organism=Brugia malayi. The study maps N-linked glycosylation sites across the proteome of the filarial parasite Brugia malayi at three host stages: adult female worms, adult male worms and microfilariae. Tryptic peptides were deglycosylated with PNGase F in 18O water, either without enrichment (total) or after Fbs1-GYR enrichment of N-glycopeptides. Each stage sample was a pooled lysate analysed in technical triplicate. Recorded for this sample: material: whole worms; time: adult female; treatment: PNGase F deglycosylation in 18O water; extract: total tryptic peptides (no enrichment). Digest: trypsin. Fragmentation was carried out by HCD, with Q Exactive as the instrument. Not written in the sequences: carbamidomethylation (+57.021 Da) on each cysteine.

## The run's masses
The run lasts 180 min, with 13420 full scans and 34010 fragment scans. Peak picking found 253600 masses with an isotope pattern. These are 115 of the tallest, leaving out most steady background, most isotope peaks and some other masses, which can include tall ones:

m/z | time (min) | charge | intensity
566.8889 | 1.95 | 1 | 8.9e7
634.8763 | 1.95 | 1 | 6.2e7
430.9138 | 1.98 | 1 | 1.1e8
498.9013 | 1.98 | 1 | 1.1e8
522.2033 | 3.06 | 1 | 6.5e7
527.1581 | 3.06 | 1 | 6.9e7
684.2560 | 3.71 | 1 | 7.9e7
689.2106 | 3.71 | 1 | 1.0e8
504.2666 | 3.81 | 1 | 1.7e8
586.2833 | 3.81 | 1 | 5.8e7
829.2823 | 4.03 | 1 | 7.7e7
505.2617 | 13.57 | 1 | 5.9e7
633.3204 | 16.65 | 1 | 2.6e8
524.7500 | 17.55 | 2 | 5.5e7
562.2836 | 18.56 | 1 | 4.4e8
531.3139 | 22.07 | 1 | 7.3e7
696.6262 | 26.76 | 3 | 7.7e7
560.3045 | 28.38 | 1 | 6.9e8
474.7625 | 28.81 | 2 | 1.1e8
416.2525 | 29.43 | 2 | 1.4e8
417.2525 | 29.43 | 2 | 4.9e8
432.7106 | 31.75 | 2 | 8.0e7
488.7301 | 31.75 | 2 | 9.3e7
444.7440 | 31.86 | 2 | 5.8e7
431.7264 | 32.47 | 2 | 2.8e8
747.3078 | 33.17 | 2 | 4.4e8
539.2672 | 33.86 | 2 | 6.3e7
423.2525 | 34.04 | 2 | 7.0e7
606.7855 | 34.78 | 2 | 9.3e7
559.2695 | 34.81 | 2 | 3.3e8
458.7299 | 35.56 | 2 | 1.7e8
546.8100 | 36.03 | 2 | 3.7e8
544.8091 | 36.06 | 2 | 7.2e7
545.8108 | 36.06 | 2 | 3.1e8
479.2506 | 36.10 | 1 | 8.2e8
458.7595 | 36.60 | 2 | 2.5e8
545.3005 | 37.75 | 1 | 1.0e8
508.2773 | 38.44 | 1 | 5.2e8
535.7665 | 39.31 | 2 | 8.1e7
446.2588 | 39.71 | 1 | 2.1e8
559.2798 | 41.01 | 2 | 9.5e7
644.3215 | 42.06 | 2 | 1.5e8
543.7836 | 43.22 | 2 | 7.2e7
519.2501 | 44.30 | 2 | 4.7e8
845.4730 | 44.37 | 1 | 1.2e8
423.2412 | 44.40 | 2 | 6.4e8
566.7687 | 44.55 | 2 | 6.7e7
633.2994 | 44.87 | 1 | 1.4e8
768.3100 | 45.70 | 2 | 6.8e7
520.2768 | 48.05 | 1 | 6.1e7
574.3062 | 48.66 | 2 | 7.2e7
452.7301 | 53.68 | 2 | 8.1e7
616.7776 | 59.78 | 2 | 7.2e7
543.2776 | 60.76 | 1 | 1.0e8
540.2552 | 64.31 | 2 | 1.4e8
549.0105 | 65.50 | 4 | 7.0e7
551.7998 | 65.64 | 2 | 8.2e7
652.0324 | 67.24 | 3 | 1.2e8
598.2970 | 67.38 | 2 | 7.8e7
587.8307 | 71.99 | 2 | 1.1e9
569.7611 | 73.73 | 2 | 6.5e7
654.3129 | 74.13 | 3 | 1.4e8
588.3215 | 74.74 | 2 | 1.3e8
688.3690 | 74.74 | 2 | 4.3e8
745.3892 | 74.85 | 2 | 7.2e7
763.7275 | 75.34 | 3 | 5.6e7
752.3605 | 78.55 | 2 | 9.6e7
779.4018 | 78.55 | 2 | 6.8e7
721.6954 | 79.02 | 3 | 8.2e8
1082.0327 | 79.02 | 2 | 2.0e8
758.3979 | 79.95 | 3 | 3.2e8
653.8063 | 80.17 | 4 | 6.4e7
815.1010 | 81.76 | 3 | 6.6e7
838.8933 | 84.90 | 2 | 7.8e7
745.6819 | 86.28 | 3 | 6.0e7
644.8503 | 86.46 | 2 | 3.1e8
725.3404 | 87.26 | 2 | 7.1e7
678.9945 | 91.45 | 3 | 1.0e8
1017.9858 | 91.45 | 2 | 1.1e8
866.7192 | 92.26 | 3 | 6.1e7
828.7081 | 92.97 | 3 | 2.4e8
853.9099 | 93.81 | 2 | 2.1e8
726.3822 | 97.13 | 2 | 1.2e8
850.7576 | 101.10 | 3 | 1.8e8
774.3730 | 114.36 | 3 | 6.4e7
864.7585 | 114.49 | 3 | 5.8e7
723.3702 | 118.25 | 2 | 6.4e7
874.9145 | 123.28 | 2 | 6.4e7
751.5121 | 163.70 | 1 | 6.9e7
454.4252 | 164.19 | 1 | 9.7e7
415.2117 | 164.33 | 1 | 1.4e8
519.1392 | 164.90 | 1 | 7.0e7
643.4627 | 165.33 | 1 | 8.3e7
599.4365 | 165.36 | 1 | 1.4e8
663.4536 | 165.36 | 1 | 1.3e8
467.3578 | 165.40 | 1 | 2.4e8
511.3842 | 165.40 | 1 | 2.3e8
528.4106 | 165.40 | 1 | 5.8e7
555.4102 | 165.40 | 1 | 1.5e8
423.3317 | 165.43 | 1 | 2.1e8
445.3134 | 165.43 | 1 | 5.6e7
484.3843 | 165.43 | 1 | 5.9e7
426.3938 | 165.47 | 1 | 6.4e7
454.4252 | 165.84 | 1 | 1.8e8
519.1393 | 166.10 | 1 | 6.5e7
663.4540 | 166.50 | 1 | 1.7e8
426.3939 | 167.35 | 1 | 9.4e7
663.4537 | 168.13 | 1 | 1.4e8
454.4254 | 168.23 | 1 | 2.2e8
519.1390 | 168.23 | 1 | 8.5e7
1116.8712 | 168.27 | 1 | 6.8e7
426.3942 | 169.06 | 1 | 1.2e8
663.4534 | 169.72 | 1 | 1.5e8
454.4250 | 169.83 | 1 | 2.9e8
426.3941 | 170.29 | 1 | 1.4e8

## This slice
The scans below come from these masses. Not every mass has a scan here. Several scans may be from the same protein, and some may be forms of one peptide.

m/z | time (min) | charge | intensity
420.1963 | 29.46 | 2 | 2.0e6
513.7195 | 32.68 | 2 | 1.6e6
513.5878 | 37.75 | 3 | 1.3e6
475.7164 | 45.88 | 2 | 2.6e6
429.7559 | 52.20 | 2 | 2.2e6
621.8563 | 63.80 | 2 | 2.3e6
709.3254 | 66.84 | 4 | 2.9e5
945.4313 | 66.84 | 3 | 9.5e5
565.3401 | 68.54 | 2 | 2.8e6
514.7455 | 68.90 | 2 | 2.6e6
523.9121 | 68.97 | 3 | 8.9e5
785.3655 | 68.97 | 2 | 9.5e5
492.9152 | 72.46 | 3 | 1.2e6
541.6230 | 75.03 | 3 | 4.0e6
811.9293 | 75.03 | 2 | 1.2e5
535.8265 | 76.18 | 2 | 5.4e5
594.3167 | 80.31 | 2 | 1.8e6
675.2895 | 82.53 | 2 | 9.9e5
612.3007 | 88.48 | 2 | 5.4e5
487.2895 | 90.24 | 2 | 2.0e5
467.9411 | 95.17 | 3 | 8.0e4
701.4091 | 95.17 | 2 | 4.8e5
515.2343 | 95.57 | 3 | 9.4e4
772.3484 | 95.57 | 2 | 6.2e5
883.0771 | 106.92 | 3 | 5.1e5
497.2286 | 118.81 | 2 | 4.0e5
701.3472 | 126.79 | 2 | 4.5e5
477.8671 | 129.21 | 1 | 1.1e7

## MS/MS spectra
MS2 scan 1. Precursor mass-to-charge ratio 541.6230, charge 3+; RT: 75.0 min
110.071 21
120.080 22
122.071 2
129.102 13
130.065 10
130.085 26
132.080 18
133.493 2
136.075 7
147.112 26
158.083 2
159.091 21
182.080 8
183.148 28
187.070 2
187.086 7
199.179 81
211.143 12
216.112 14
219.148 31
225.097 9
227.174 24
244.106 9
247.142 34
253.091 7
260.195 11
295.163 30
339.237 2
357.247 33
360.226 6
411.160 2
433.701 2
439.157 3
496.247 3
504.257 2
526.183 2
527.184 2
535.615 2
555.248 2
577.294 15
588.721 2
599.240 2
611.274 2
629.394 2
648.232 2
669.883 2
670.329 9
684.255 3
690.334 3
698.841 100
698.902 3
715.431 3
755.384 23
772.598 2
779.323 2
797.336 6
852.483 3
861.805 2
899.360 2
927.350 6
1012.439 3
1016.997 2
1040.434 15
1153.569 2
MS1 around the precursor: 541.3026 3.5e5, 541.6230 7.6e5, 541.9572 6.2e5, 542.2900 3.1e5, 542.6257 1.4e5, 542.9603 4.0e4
Shortlist:
1) LLGWGEDHSTGIPIK 99%
What each peak is: imm H = 110.071, y1-H2O = 129.102, y1-NH3 = 130.085, y1 = 147.112, imm W = 159.091, IP-CO internal = 183.148, GE internal = 187.070, a2 = 199.179, IP internal = 211.143, GW-CO internal = 216.112, HS internal = 225.097, b2 = 227.174, GW internal = 244.106, DH internal = 253.091, y2 = 260.195, y3-H2O = 339.237, y3 = 357.247, GEDH internal = 439.157, parent-H2O 3+ = 535.615, y11 2+ = 577.294, y12 2+ = 670.329, y13-NH3 2+ = 690.334, y13 2+ = 698.841, y7 = 715.431, y14 2+ = 755.384, y8 = 852.483, y11 = 1153.569

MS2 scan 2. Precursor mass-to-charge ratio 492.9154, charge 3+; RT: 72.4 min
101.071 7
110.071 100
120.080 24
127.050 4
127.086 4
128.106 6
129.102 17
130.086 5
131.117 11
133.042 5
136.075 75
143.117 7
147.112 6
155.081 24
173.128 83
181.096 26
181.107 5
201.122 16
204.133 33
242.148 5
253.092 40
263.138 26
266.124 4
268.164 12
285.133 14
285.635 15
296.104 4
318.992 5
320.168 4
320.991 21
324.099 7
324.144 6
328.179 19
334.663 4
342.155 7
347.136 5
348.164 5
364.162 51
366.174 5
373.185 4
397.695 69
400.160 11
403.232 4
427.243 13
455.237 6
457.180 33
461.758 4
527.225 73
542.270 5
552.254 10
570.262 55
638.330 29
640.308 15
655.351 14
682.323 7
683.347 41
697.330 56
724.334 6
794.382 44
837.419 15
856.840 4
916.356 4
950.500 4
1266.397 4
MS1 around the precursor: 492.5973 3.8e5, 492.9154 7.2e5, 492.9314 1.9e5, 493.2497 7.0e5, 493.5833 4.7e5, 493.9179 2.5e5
Shortlist:
1) IGFHDIPGIYCGK 99%
What each peak is: imm H = 110.071, imm F = 120.080, PG-CO internal = 127.086, y1-H2O = 129.102, y1-NH3 = 130.086, imm C(cam) = 133.042, imm Y = 136.075, a2 = 143.117, y1 = 147.112, PG internal = 155.081, y2 = 204.133, HD internal = 253.092, IPG internal = 268.164, FH internal = 285.133, b5 2+ = 285.635, YC-CO internal = 296.104, YC internal = 324.099, GFH internal = 342.155, y3-NH3 = 347.136, y3 = 364.162, HDI internal = 366.174, y7 2+ = 397.695, FHD internal = 400.160, a4 = 427.243, b4 = 455.237, GFHD internal = 457.180, y4 = 527.225, a5 = 542.270, b5-H2O = 552.254, b5 = 570.262, y5 = 640.308, a6 = 655.351, y12 2+ = 682.323, b6 = 683.347, y6 = 697.330, y7 = 794.382, b8 = 837.419, b9 = 950.500

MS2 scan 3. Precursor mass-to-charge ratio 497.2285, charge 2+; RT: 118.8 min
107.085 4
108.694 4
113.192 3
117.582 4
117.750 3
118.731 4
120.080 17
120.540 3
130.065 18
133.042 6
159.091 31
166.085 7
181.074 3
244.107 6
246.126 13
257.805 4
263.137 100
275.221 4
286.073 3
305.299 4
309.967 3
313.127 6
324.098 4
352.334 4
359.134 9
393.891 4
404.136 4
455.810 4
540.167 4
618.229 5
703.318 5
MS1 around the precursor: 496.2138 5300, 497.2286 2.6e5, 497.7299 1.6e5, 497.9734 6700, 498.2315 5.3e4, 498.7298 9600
Shortlist:
1) VDGWCLPF 50%
What each peak is: imm F = 120.080, imm C(cam) = 133.042, imm W = 159.091, y1 = 166.085, GW internal = 244.107, y2 = 263.137, DGW internal = 359.134, GWC internal = 404.136, b5 = 618.229

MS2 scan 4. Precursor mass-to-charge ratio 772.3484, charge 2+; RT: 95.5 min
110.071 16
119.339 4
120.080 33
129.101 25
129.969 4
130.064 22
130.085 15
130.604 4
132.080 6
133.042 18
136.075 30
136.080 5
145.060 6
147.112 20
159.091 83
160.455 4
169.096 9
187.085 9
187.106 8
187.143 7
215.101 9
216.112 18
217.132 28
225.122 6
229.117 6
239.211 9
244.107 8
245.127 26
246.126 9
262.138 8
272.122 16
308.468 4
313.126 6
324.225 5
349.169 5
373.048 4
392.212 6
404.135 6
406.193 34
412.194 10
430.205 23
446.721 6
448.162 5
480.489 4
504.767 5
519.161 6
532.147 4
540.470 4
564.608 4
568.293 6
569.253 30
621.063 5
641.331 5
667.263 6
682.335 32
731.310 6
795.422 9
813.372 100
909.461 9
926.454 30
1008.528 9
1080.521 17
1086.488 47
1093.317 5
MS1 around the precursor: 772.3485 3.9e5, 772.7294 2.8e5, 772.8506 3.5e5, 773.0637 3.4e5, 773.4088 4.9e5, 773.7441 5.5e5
Shortlist:
1) VDGWCLPFYGSDK 99%
What each peak is: imm F = 120.080, y1-H2O = 129.101, y1-NH3 = 130.085, imm C(cam) = 133.042, imm Y = 136.075, GS internal = 145.060, y1 = 147.112, imm W = 159.091, a2 = 187.106, b2 = 215.101, GW-CO internal = 216.112, PF-CO internal = 217.132, GW internal = 244.107, PF internal = 245.127, y2 = 262.138, b3 = 272.122, y3 = 349.169, GWC internal = 404.135, y4 = 406.193, DGWC internal = 519.161, y5 = 569.253, PFYGSD internal = 667.263, b6 = 731.310, y7 = 813.372, y8 = 926.454, y9 = 1086.488

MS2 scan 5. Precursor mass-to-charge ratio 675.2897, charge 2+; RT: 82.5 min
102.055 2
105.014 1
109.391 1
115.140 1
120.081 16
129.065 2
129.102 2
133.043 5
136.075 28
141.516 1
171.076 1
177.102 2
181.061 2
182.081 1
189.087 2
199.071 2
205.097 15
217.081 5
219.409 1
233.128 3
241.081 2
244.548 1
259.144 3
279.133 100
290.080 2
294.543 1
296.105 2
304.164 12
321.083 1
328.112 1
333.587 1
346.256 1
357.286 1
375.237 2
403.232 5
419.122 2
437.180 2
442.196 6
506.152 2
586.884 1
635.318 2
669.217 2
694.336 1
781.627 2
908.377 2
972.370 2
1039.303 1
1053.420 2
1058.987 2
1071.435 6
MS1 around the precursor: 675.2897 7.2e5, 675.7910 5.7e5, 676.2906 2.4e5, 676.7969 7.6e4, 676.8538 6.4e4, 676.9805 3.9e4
Shortlist:
1) FGVVSEECYPY 99%
What each peak is: imm E = 102.055, imm F = 120.081, imm C(cam) = 133.043, imm Y = 136.075, a2 = 177.102, y1 = 182.081, SE-CO internal = 189.087, SE-H2O internal = 199.071, b2 = 205.097, SE internal = 217.081, y2 = 279.133, EC internal = 290.080, b3 = 304.164, a4 = 375.237, b4 = 403.232, EEC internal = 419.122, y3 = 442.196, SEEC internal = 506.152, b8 = 908.377, b9 = 1071.435

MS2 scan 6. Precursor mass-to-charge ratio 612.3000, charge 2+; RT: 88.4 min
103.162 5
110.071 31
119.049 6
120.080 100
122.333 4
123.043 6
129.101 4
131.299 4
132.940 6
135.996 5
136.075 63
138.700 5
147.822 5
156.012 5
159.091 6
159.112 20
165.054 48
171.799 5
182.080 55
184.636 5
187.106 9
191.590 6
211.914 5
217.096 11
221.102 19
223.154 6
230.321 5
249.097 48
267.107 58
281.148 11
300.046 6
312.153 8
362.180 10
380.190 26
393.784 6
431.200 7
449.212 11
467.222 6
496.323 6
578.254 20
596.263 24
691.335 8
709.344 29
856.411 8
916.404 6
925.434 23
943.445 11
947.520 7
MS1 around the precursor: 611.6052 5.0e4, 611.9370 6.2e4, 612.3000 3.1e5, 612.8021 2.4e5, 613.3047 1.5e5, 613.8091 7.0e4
Shortlist:
1) EHLSEIFSVY 99%
What each peak is: imm H = 110.071, imm F = 120.080, imm Y = 136.075, SV-CO internal = 159.112, y1 = 182.080, SV internal = 187.106, b2-H2O = 249.097, b2 = 267.107, y2 = 281.148, b3-H2O = 362.180, b3 = 380.190, b4-H2O = 449.212, b4 = 467.222, b5-H2O = 578.254, b5 = 596.263, b6-H2O = 691.335, b6 = 709.344, b7 = 856.411, b8-H2O = 925.434, b8 = 943.445

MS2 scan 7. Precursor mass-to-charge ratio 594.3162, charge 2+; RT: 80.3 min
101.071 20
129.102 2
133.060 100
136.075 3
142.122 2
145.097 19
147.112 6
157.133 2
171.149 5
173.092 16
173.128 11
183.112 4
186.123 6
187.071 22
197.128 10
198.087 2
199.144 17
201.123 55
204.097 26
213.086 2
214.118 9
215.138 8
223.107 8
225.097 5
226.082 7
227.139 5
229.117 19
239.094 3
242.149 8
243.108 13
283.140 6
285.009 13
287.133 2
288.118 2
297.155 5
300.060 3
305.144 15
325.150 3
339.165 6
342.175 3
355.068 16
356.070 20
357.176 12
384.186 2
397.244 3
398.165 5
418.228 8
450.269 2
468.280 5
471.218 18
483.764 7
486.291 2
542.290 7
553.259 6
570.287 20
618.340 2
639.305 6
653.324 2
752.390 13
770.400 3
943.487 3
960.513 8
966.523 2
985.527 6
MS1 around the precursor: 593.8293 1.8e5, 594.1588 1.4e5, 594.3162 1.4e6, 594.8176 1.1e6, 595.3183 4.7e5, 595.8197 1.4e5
Shortlist:
1) DLQNVSIITAN 99%
What each peak is: imm Q = 101.071, y1 = 133.060, TA-CO internal = 145.097, TA internal = 173.092, NV-CO internal = 186.123, y2-NH3 = 187.071, IT-H2O internal = 197.128, a2 = 201.123, y2 = 204.097, NV internal = 214.118, IT internal = 215.138, b2 = 229.117, LQ internal = 242.149, QN internal = 243.108, y3-H2O = 287.133, y3-NH3 = 288.118, y3 = 305.144, b3-H2O = 339.165, QNV internal = 342.175, b3 = 357.176, y4 = 418.228, b4 = 471.218, a5 = 542.290, b5-NH3 = 553.259, b5 = 570.287, y6 = 618.340, b6-H2O = 639.305, b7-H2O = 752.390, b7 = 770.400, b9-H2O = 966.523

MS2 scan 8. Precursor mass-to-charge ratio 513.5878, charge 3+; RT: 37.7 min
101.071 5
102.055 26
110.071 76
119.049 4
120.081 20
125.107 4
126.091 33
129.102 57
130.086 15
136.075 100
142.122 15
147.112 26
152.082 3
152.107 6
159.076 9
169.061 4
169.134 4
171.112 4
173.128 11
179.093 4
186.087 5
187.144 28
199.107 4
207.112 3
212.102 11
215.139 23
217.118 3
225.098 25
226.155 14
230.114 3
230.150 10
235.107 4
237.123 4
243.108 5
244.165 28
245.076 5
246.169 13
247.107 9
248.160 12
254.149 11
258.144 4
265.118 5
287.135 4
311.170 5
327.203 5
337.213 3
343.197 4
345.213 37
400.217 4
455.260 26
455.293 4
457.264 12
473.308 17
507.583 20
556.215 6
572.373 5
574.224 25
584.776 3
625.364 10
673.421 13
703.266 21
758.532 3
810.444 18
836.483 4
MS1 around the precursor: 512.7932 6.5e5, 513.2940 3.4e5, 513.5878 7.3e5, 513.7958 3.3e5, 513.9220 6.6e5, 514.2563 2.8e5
Shortlist:
1) HSSFDEYTVKPTK 99%
What each peak is: imm E = 102.055, imm H = 110.071, imm F = 120.081, y1-H2O = 129.102, y1-NH3 = 130.086, imm Y = 136.075, y1 = 147.112, PT-CO internal = 171.112, PT internal = 199.107, SF-CO internal = 207.112, b2 = 225.098, KP internal = 226.155, y2-H2O = 230.150, SF internal = 235.107, YT-CO internal = 237.123, DE internal = 245.076, YT-H2O internal = 247.107, y2 = 248.160, YT internal = 265.118, y3-H2O = 327.203, y6 2+ = 337.213, y3 = 345.213, y4-H2O = 455.293, y4 = 473.308, parent-H2O 3+ = 507.583, b5-H2O = 556.215, y5 = 572.373, b5 = 574.224, y6 = 673.421, b6 = 703.266, y7 = 836.483

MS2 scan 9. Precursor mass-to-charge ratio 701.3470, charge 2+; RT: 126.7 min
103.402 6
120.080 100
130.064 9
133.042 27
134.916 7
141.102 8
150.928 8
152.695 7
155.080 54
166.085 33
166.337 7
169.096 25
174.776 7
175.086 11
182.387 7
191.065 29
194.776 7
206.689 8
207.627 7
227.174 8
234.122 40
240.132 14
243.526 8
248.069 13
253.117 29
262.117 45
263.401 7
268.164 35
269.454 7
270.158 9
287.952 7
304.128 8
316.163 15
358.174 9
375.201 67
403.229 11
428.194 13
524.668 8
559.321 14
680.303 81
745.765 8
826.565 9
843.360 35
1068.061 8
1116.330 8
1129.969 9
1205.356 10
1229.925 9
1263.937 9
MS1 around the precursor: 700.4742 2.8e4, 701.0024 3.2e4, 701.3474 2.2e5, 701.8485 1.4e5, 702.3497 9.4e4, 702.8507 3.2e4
Shortlist:
1) NFLLAYPGLCSF 99%
What each peak is: imm F = 120.080, imm C(cam) = 133.042, PG internal = 155.080, y1 = 166.085, LL internal = 227.174, a2 = 234.122, CS internal = 248.069, y2 = 253.117, b2 = 262.117, PGL internal = 268.164, b3-NH3 = 358.174, b3 = 375.201, PGLC internal = 428.194, b5 = 559.321, y6 = 680.303, y7 = 843.360

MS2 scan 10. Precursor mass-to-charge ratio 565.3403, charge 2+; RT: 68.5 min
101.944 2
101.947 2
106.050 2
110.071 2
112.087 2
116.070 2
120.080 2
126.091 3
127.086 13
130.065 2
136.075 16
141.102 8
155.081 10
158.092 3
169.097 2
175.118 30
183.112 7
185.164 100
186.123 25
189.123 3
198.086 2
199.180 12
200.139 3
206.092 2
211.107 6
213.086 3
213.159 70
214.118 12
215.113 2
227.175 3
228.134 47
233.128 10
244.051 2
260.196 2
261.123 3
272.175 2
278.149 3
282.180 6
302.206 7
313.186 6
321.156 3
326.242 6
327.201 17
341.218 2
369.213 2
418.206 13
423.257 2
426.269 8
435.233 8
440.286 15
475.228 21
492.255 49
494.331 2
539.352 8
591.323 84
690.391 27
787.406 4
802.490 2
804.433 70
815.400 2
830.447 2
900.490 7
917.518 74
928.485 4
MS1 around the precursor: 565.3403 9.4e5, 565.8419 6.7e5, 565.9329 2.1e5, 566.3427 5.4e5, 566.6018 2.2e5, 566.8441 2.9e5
Shortlist:
1) VIINVVGPYR 99%
What each peak is: imm R-NH3 = 112.087, GP-CO internal = 127.086, imm Y = 136.075, GP internal = 155.081, y1-NH3 = 158.092, y1 = 175.118, a2 = 185.164, NV-CO internal = 186.123, II-CO internal = 199.180, IN-CO internal = 200.139, b2 = 213.159, NV internal = 214.118, II internal = 227.175, IN internal = 228.134, PY-CO internal = 233.128, PY internal = 261.123, NVV internal = 313.186, y2-NH3 = 321.156, b3 = 326.242, INV internal = 327.201, IIN internal = 341.218, y3-NH3 = 418.206, b4-NH3 = 423.257, INVV internal = 426.269, y3 = 435.233, b4 = 440.286, y4-NH3 = 475.228, y4 = 492.255, b5 = 539.352, y5 = 591.323, y6 = 690.391, y7-NH3 = 787.406, y7 = 804.433, y8-NH3 = 900.490, y8 = 917.518

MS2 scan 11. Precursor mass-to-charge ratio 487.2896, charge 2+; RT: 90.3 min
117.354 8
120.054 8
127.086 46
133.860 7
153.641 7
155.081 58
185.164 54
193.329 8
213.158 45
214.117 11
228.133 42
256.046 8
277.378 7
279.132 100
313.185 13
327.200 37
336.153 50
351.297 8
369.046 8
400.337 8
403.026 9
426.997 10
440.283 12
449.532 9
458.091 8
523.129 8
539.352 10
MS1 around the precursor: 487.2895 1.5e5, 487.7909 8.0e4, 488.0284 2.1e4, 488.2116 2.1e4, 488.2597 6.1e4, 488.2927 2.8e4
Compared with scan 10, the neutral mass is about 156.10 Da lighter. The peaks in common include scan 10's b2, b4 and b5. Shifted by that mass: scan 10's y3 to 279.132 (y2 here), y4 to 336.153 (y3 here).
Shortlist:
1) VIINVVGPY 99%
What each peak is: GP-CO internal = 127.086, GP internal = 155.081, a2 = 185.164, b2 = 213.158, NV internal = 214.117, IN internal = 228.133, y2 = 279.132, NVV internal = 313.185, INV internal = 327.200, y3 = 336.153, b4 = 440.283, b5 = 539.352

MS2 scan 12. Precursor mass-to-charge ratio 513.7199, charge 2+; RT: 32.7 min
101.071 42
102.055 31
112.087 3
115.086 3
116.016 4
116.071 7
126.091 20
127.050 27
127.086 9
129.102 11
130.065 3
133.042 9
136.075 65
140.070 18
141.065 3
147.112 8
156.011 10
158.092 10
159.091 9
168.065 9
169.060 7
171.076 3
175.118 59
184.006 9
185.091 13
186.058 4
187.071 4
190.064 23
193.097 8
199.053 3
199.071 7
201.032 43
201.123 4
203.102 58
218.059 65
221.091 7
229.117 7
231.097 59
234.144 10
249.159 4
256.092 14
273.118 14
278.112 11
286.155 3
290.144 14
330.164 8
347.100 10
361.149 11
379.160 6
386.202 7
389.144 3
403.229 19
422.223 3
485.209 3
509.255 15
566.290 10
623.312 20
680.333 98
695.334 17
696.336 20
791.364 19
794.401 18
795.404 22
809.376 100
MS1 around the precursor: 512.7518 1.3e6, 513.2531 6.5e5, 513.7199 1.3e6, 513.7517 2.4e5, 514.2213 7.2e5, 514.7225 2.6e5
Shortlist:
1) GCEGGYLDR 99%
What each peak is: imm E = 102.055, imm R-NH3 = 112.087, imm C(cam) = 133.042, imm Y = 136.075, y1-NH3 = 158.092, EG-H2O internal = 169.060, y1 = 175.118, EG internal = 187.071, a2 = 190.064, GY-CO internal = 193.097, LD-CO internal = 201.123, b2 = 218.059, GY internal = 221.091, LD internal = 229.117, y2-NH3 = 273.118, GGY internal = 278.112, y2 = 290.144, b3 = 347.100, y3-NH3 = 386.202, y3 = 403.229, y8 2+ = 485.209, y4 = 566.290, y5 = 623.312, y6 = 680.333, y7-H2O = 791.364, y7 = 809.376
Probable second peptide in the scan: TEVWSSTSK, 2+, precursor 512.75. Ions: y1 = 147.112, b2 = 231.097, y2 = 234.144, b3 = 330.164, y4 = 422.223, y5 = 509.255, y6 = 695.334, y7 = 794.401

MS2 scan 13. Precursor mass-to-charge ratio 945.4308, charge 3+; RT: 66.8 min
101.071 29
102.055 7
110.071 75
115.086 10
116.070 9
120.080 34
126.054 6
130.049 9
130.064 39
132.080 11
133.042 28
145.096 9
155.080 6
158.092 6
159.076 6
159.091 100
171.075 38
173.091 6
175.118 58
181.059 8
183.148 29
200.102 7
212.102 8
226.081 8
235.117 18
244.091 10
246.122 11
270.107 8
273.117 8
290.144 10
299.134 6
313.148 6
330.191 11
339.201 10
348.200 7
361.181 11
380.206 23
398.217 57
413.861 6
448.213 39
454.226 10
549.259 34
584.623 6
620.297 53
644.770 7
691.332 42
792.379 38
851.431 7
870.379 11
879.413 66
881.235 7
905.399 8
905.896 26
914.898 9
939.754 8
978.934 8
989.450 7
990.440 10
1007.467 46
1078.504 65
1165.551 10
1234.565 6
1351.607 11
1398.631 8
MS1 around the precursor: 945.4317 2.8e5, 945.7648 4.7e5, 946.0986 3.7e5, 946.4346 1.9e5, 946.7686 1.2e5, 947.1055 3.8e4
Shortlist:
1) FIHPIQDQGECASSWAQSTAATSADR 99%
What each peak is: imm Q = 101.071, imm E = 102.055, imm H = 110.071, imm F = 120.080, imm C(cam) = 133.042, TA-CO internal = 145.096, TA-H2O internal = 155.080, y1-NH3 = 158.092, AS internal = 159.076, imm W = 159.091, TA internal = 173.091, y1 = 175.118, AQ internal = 200.102, HP internal = 235.117, QD internal = 244.091, y2-NH3 = 273.117, y2 = 290.144, PIQ internal = 339.201, IHP internal = 348.200, y3 = 361.181, b3-H2O = 380.206, b3 = 398.217, y4 = 448.213, PIQD internal = 454.226, y5 = 549.259, y6 = 620.297, y7 = 691.332, y8 = 792.379, b7 = 851.431, b15-NH3 2+ = 870.379, y9 = 879.413, b16-H2O 2+ = 905.399, b16-NH3 2+ = 905.896, parent-NH3 3+ = 939.754, y10-H2O = 989.450, y10-NH3 = 990.440, y10 = 1007.467, y11 = 1078.504, b10 = 1165.551, y13 = 1351.607

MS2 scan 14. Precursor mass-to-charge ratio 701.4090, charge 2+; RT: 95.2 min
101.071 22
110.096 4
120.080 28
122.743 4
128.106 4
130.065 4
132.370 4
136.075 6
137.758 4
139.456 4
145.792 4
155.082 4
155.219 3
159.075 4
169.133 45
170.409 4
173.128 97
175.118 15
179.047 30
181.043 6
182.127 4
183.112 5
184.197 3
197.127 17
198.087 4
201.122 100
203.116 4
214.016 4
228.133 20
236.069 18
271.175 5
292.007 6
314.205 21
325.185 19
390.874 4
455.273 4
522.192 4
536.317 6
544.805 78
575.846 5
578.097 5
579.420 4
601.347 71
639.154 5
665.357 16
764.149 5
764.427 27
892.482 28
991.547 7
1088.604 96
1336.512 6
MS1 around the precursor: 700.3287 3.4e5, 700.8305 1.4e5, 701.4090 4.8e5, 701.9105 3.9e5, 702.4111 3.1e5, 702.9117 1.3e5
Shortlist:
1) TVLPVQVETFIR 99%
What each peak is: imm Q = 101.071, imm F = 120.080, PV-CO internal = 169.133, a2 = 173.128, y1 = 175.118, b2-H2O = 183.112, PV internal = 197.127, b2 = 201.122, VQ internal = 228.133, y2-NH3 = 271.175, b3 = 314.205, PVQ internal = 325.185, y4 = 536.317, y9 2+ = 544.805, y10 2+ = 601.347, y5 = 665.357, y6 = 764.427, y7 = 892.482, y8 = 991.547, y9 = 1088.604

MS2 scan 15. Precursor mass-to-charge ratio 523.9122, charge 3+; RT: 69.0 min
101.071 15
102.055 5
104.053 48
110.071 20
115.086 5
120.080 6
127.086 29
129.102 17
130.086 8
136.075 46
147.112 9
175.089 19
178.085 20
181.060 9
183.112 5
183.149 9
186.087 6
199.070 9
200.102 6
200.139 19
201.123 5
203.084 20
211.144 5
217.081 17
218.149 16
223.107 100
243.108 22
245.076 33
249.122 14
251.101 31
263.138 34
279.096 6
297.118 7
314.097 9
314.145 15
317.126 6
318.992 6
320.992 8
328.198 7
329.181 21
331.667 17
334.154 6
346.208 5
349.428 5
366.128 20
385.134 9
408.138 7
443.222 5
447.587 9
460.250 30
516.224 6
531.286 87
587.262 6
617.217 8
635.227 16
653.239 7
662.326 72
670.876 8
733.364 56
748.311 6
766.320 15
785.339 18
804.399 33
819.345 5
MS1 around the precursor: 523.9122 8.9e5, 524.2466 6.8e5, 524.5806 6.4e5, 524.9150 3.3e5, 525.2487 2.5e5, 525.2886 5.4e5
Shortlist:
1) SYDESALAAMANQAK 99%
What each peak is: imm Q = 101.071, imm E = 102.055, imm M = 104.053, y1-H2O = 129.102, y1-NH3 = 130.086, imm Y = 136.075, y1 = 147.112, AM-CO internal = 175.089, AN internal = 186.087, ES-H2O internal = 199.070, QA internal = 200.102, y2-H2O = 200.139, y2-NH3 = 201.123, AM internal = 203.084, ES internal = 217.081, y2 = 218.149, a2 = 223.107, NQ internal = 243.108, DE internal = 245.076, b2 = 251.101, YD internal = 279.096, ANQ internal = 314.145, MAN internal = 317.126, y3-H2O = 328.198, y3-NH3 = 329.181, y6 2+ = 331.667, y3 = 346.208, b3 = 366.128, YDE internal = 408.138, y4-NH3 = 443.222, y4 = 460.250, y5 = 531.286, b6-H2O = 635.227, b6 = 653.239, y6 = 662.326, y7 = 733.364, b7-H2O = 748.311, b7 = 766.320, y8 = 804.399, b8-H2O = 819.345

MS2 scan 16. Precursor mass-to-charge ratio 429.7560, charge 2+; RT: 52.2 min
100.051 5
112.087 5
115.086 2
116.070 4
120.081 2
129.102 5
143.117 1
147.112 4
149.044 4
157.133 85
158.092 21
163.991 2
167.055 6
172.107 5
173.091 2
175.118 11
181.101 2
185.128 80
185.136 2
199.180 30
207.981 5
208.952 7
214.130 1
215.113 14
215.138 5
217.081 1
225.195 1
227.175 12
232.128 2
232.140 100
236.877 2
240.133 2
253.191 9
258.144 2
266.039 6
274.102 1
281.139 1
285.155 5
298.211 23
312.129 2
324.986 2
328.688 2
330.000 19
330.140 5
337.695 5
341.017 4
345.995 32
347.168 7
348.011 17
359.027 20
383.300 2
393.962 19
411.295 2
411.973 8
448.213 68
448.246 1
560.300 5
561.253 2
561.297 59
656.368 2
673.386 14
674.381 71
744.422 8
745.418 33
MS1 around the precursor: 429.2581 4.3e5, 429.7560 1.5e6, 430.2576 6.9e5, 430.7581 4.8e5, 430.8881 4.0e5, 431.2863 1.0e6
Shortlist:
1) LALITDGR 99%
What each peak is: imm R-NH3 = 112.087, a2 = 157.133, y1-NH3 = 158.092, y1 = 175.118, b2 = 185.128, LI-CO internal = 199.180, y2-H2O = 214.130, y2-NH3 = 215.113, IT internal = 215.138, TD internal = 217.081, LI internal = 227.175, y2 = 232.140, TDG internal = 274.102, b3 = 298.211, y6-H2O 2+ = 328.688, y3-NH3 = 330.140, y6 2+ = 337.695, y3 = 347.168, a4 = 383.300, b4 = 411.295, y4 = 448.213, y5 = 561.297, y6-H2O = 656.368, y6 = 674.381, y7 = 745.418

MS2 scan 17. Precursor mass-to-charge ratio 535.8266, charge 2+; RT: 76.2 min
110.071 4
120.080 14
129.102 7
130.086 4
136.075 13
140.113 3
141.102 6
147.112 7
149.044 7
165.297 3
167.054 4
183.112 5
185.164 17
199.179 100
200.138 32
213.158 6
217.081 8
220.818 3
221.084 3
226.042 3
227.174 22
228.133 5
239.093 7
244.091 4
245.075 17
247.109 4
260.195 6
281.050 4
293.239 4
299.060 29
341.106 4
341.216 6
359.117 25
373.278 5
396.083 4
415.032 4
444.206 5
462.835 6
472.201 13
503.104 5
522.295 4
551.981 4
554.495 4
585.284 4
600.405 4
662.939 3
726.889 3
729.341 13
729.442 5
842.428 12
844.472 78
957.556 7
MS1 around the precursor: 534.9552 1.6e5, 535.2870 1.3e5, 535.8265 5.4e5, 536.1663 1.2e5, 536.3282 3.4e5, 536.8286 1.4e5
Shortlist:
1) LIDENLLLK 99%
What each peak is: y1-H2O = 129.102, y1-NH3 = 130.086, y1 = 147.112, a2 = 199.179, NL-CO internal = 200.138, DE-CO internal = 217.081, b2 = 227.174, NL internal = 228.133, EN internal = 244.091, DE internal = 245.075, y2 = 260.195, DEN-H2O internal = 341.106, NLL internal = 341.216, DEN internal = 359.117, y3 = 373.278, IDEN internal = 472.201, b5 = 585.284, y5 = 600.405, y6 = 729.442, y7 = 844.472, y8 = 957.556

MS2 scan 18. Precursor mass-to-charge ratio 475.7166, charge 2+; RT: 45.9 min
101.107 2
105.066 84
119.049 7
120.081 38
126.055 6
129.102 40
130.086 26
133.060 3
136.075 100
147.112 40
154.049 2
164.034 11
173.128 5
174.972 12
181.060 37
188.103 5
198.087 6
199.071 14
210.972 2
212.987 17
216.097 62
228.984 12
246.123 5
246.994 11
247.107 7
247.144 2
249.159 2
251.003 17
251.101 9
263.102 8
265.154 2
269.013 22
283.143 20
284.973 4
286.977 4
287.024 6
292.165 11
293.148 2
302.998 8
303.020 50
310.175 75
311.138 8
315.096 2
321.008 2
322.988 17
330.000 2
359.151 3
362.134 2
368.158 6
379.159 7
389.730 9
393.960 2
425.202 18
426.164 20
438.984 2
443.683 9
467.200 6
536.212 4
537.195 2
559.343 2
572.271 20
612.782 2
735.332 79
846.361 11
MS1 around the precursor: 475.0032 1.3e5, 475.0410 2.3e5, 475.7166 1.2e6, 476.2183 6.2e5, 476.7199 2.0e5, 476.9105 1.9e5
Shortlist:
1) SQYFDYK 99%
What each peak is: imm K = 101.107, imm F = 120.081, y1-H2O = 129.102, y1-NH3 = 130.086, imm Y = 136.075, y1 = 147.112, a2 = 188.103, b2-H2O = 198.087, b2-NH3 = 199.071, b2 = 216.097, FD internal = 263.102, YF-CO internal = 283.143, y2-H2O = 292.165, y2-NH3 = 293.148, y2 = 310.175, YF internal = 311.138, b3-NH3 = 362.134, b3 = 379.159, y3 = 425.202, YFD internal = 426.164, parent-NH3 2+ = 467.200, y4 = 572.271, y5 = 735.332, y6-NH3 = 846.361

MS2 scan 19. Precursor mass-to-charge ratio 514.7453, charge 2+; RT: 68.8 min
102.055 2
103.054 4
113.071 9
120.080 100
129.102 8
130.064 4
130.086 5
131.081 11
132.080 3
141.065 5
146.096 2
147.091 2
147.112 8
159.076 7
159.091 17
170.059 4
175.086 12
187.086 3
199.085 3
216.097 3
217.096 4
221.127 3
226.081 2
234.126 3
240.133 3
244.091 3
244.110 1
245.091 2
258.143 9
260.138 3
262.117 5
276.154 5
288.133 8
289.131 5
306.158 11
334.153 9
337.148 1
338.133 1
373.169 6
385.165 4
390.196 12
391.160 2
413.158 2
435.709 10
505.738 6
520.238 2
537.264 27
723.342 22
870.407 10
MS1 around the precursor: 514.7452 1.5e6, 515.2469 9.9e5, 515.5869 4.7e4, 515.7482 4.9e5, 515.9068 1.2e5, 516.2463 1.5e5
Shortlist:
1) GTFWFNEK 99%
What each peak is: imm E = 102.055, imm F = 120.080, y1-H2O = 129.102, y1-NH3 = 130.086, a2 = 131.081, b2-H2O = 141.065, y1 = 147.112, b2 = 159.076, imm W = 159.091, NE-CO internal = 216.097, NE-H2O internal = 226.081, NE internal = 244.091, y2-H2O = 258.143, FN internal = 262.117, y2 = 276.154, b3-H2O = 288.133, FW-CO internal = 306.158, FW internal = 334.153, y3-NH3 = 373.169, y3 = 390.196, FNE internal = 391.160, y6 2+ = 435.709, parent-H2O 2+ = 505.738, y4-NH3 = 520.238, y4 = 537.264, y5 = 723.342, y6 = 870.407

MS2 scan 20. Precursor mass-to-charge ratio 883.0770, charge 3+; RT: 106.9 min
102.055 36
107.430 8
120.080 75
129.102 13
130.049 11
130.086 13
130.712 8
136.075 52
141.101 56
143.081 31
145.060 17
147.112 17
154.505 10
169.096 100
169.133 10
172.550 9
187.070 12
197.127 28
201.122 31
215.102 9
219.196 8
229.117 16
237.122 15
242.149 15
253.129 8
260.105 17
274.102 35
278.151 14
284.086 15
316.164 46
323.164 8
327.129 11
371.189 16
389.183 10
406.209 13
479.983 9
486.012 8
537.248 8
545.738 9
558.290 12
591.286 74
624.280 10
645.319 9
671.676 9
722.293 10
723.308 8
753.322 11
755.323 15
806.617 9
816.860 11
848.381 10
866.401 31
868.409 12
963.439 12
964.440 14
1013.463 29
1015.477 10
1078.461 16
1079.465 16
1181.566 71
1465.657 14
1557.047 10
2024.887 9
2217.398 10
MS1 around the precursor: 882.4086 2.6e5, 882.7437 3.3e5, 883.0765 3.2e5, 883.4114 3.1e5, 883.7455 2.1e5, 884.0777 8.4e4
Shortlist:
1) AAVEN[Deamidated]GASYVDISGEPAFLESMQMK as its M+2 isotope 90%
What each peak is: imm E = 102.055, imm F = 120.080, y1-H2O = 129.102, y1-NH3 = 130.086, imm Y = 136.075, PA-CO internal = 141.101, b2 = 143.081, SG internal = 145.060, y1 = 147.112, PA internal = 169.096, GE internal = 187.070, IS internal = 201.122, VD internal = 215.102, VE internal = 229.117, b3 = 242.149, MQ internal = 260.105, SGE internal = 274.102, y2 = 278.151, PAF internal = 316.164, b4 = 371.189, y3-NH3 = 389.183, y3 = 406.209, y4 = 537.248, PAFLE internal = 558.290, y10 2+ = 591.286, y5 = 624.280, PAFLES internal = 645.319, y6 = 753.322, y7 = 866.401, b10 = 963.439, y17-NH3 2+ = 964.440, y8 = 1013.463, b11 = 1078.461, b11 isotope = 1079.465, y10 = 1181.566

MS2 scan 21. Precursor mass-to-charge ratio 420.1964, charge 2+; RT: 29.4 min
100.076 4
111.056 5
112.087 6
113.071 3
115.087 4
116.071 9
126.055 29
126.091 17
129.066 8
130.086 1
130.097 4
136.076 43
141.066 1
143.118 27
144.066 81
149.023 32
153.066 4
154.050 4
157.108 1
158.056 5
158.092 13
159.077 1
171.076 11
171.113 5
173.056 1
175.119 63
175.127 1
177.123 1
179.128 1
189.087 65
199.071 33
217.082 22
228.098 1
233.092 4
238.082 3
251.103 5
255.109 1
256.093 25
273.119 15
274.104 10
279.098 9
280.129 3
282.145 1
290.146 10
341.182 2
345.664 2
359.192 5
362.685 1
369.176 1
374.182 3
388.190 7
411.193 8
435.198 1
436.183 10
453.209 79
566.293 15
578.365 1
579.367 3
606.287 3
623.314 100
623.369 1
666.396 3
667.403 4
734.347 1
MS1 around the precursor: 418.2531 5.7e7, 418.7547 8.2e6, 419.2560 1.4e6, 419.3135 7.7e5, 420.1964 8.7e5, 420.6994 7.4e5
Shortlist:
1) DTGIYDR 99%
What each peak is: imm R-NH3 = 112.087, imm Y = 136.076, TG-H2O internal = 141.066, GI-CO internal = 143.118, y1-H2O = 157.108, y1-NH3 = 158.092, TG internal = 159.077, GI internal = 171.113, y1 = 175.119, a2 = 189.087, b2-H2O = 199.071, b2 = 217.082, YD-CO internal = 251.103, b3-H2O = 256.093, y2-NH3 = 273.119, b3 = 274.104, YD internal = 279.098, y2 = 290.146, y6 2+ = 362.685, b4-H2O = 369.176, parent-H2O 2+ = 411.193, y3-H2O = 435.198, y3-NH3 = 436.183, y3 = 453.209, y4 = 566.293, y5-NH3 = 606.287, y5 = 623.314

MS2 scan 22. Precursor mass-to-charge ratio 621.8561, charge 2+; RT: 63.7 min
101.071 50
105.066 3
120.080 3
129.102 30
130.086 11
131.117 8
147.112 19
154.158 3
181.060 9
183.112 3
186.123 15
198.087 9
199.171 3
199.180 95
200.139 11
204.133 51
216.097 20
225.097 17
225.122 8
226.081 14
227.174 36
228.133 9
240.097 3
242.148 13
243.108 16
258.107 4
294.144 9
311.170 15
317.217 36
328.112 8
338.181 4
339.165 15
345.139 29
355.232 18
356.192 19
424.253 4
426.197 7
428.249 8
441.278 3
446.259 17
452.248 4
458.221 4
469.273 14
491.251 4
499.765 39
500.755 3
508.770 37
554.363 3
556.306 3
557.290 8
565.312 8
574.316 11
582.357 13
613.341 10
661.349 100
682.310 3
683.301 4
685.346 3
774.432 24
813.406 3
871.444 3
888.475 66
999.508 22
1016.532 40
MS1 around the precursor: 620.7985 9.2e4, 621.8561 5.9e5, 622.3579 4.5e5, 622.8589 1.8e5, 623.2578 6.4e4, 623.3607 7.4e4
Shortlist:
1) LLQNISQELGK 99%
What each peak is: imm Q = 101.071, y1-H2O = 129.102, y1-NH3 = 130.086, y1 = 147.112, y2-H2O = 186.123, SQ-H2O internal = 198.087, a2 = 199.180, NI-CO internal = 200.139, y2 = 204.133, SQ internal = 216.097, b2 = 227.174, NI internal = 228.133, QE-H2O internal = 240.097, LQ internal = 242.148, QN internal = 243.108, QE internal = 258.107, y3 = 317.217, SQE internal = 345.139, b3 = 355.232, LQN internal = 356.192, y4-H2O = 428.249, a4 = 441.278, y4 = 446.259, b4-NH3 = 452.248, ISQE internal = 458.221, b4 = 469.273, y9-H2O 2+ = 499.765, y9 2+ = 508.770, a5 = 554.363, y5-H2O = 556.306, y5-NH3 = 557.290, y10 2+ = 565.312, y5 = 574.316, b5 = 582.357, parent-NH3 2+ = 613.341, y6 = 661.349, y7 = 774.432, y8-NH3 = 871.444, y8 = 888.475, y9-NH3 = 999.508, y9 = 1016.532

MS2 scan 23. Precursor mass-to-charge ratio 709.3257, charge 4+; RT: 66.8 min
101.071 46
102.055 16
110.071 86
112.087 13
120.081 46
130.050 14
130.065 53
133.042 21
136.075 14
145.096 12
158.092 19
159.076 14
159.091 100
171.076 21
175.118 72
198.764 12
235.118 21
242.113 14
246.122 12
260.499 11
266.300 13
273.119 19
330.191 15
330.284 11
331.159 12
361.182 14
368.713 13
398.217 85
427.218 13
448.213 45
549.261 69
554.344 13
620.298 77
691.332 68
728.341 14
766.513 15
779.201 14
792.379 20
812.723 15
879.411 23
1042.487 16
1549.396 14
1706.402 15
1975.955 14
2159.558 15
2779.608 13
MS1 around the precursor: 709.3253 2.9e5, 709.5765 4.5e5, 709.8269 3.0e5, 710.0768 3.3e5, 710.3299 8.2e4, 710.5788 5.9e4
The same neutral mass as scan 13, in a different charge state and at about the same time. The peaks in common include scan 13's y1, y3, y4, y5, y6, y7, y8 and y9.
Shortlist:
1) FIHPIQDQGECASSWAQSTAATSADR 90%
What each peak is: imm Q = 101.071, imm E = 102.055, imm H = 110.071, imm R-NH3 = 112.087, imm F = 120.081, imm C(cam) = 133.042, y1-NH3 = 158.092, AS internal = 159.076, imm W = 159.091, y1 = 175.118, HP internal = 235.118, y2-NH3 = 273.119, STAA internal = 331.159, y3 = 361.182, b6 2+ = 368.713, b3 = 398.217, y4 = 448.213, y5 = 549.261, y6 = 620.298, y7 = 691.332, y8 = 792.379, y9 = 879.411

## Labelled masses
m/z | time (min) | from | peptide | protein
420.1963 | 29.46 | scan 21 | DTGIYDR | Sacchrp_dh_NADP domain-containing protein (A0A5S6PE85)
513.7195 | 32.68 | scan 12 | GCEGGYLDR | Papain family cysteine protease containing protein (A0A8L7T363)
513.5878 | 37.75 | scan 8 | HSSFDEYTVKPTK | Sacchrp_dh_NADP domain-containing protein (A0A5S6PE85)
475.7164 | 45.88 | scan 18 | SQYFDYK | Sacchrp_dh_NADP domain-containing protein (A0A5S6PE85)
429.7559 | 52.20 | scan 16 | LALITDGR | Papain family cysteine protease containing protein (A0A8L7T363)
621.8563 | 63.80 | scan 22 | LLQNISQELGK | Sacchrp_dh_NADP domain-containing protein (A0A5S6PE85)
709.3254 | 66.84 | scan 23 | FIHPIQDQGECASSWAQSTAATSADR | Papain family cysteine protease containing protein (A0A8L7T363)
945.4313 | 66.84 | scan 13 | FIHPIQDQGECASSWAQSTAATSADR | Papain family cysteine protease containing protein (A0A8L7T363)
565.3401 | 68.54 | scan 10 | VIINVVGPYR | Sacchrp_dh_NADP domain-containing protein (A0A5S6PE85)
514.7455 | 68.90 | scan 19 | GTFWFNEK | Sacchrp_dh_NADP domain-containing protein (A0A5S6PE85)
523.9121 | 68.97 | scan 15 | SYDESALAAMANQAK | Sacchrp_dh_NADP domain-containing protein (A0A5S6PE85)
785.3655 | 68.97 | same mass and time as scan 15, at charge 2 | SYDESALAAMANQAK | Sacchrp_dh_NADP domain-containing protein (A0A5S6PE85)
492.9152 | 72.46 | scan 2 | IGFHDIPGIYCGK | Papain family cysteine protease containing protein (A0A8L7T363)
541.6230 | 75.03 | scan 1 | LLGWGEDHSTGIPIK | Papain family cysteine protease containing protein (A0A8L7T363)
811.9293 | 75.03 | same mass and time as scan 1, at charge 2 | LLGWGEDHSTGIPIK | Papain family cysteine protease containing protein (A0A8L7T363)
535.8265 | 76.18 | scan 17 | LIDENLLLK | Papain family cysteine protease containing protein (A0A8L7T363)
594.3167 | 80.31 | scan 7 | DLQNVSIITAN | Sacchrp_dh_NADP domain-containing protein (A0A5S6PE85)
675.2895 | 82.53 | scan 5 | FGVVSEECYPY | Papain family cysteine protease containing protein (A0A8L7T363)
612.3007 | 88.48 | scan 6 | EHLSEIFSVY | bma-rnp-5
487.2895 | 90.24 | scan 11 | VIINVVGPY | Sacchrp_dh_NADP domain-containing protein (A0A5S6PE85)
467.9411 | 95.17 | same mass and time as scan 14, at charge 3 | TVLPVQVETFIR | Sacchrp_dh_NADP domain-containing protein (A0A5S6PE85)
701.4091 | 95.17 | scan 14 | TVLPVQVETFIR | Sacchrp_dh_NADP domain-containing protein (A0A5S6PE85)
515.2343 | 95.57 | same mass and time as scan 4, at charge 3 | VDGWCLPFYGSDK | Sacchrp_dh_NADP domain-containing protein (A0A5S6PE85)
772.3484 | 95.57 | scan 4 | VDGWCLPFYGSDK | Sacchrp_dh_NADP domain-containing protein (A0A5S6PE85)
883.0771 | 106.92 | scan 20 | AAVEN[Deamidated]GASYVDISGEPAFLESMQMK as its M+2 isotope | Sacchrp_dh_NADP domain-containing protein (A0A5S6PE85)
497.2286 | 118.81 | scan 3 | VDGWCLPF (only a guess) | Sacchrp_dh_NADP domain-containing protein (A0A5S6PE85), if the peptide is right
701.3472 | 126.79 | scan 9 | NFLLAYPGLCSF | Sacchrp_dh_NADP domain-containing protein (A0A5S6PE85)
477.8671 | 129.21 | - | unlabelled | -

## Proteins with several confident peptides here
- Scans 1, 2, 5, 12, 13, 16, 17 and 23: 7 peptides of Papain family cysteine protease containing protein (A0A8L7T363). These scans cover residues 23-35, 127-135, 199-232, 252-260, 268-278 and 373-387 of its 447 residues.
- Scans 4, 7, 8, 9, 10, 11, 14, 15, 18, 19, 20, 21 and 22: 13 peptides of Sacchrp_dh_NADP domain-containing protein (A0A5S6PE85). These scans cover residues 47-93, 102-126, 225-245, 251-257, 260-271, 299-310, 340-352 and 400-406 of its 421 residues. Scan 3 may belong here too.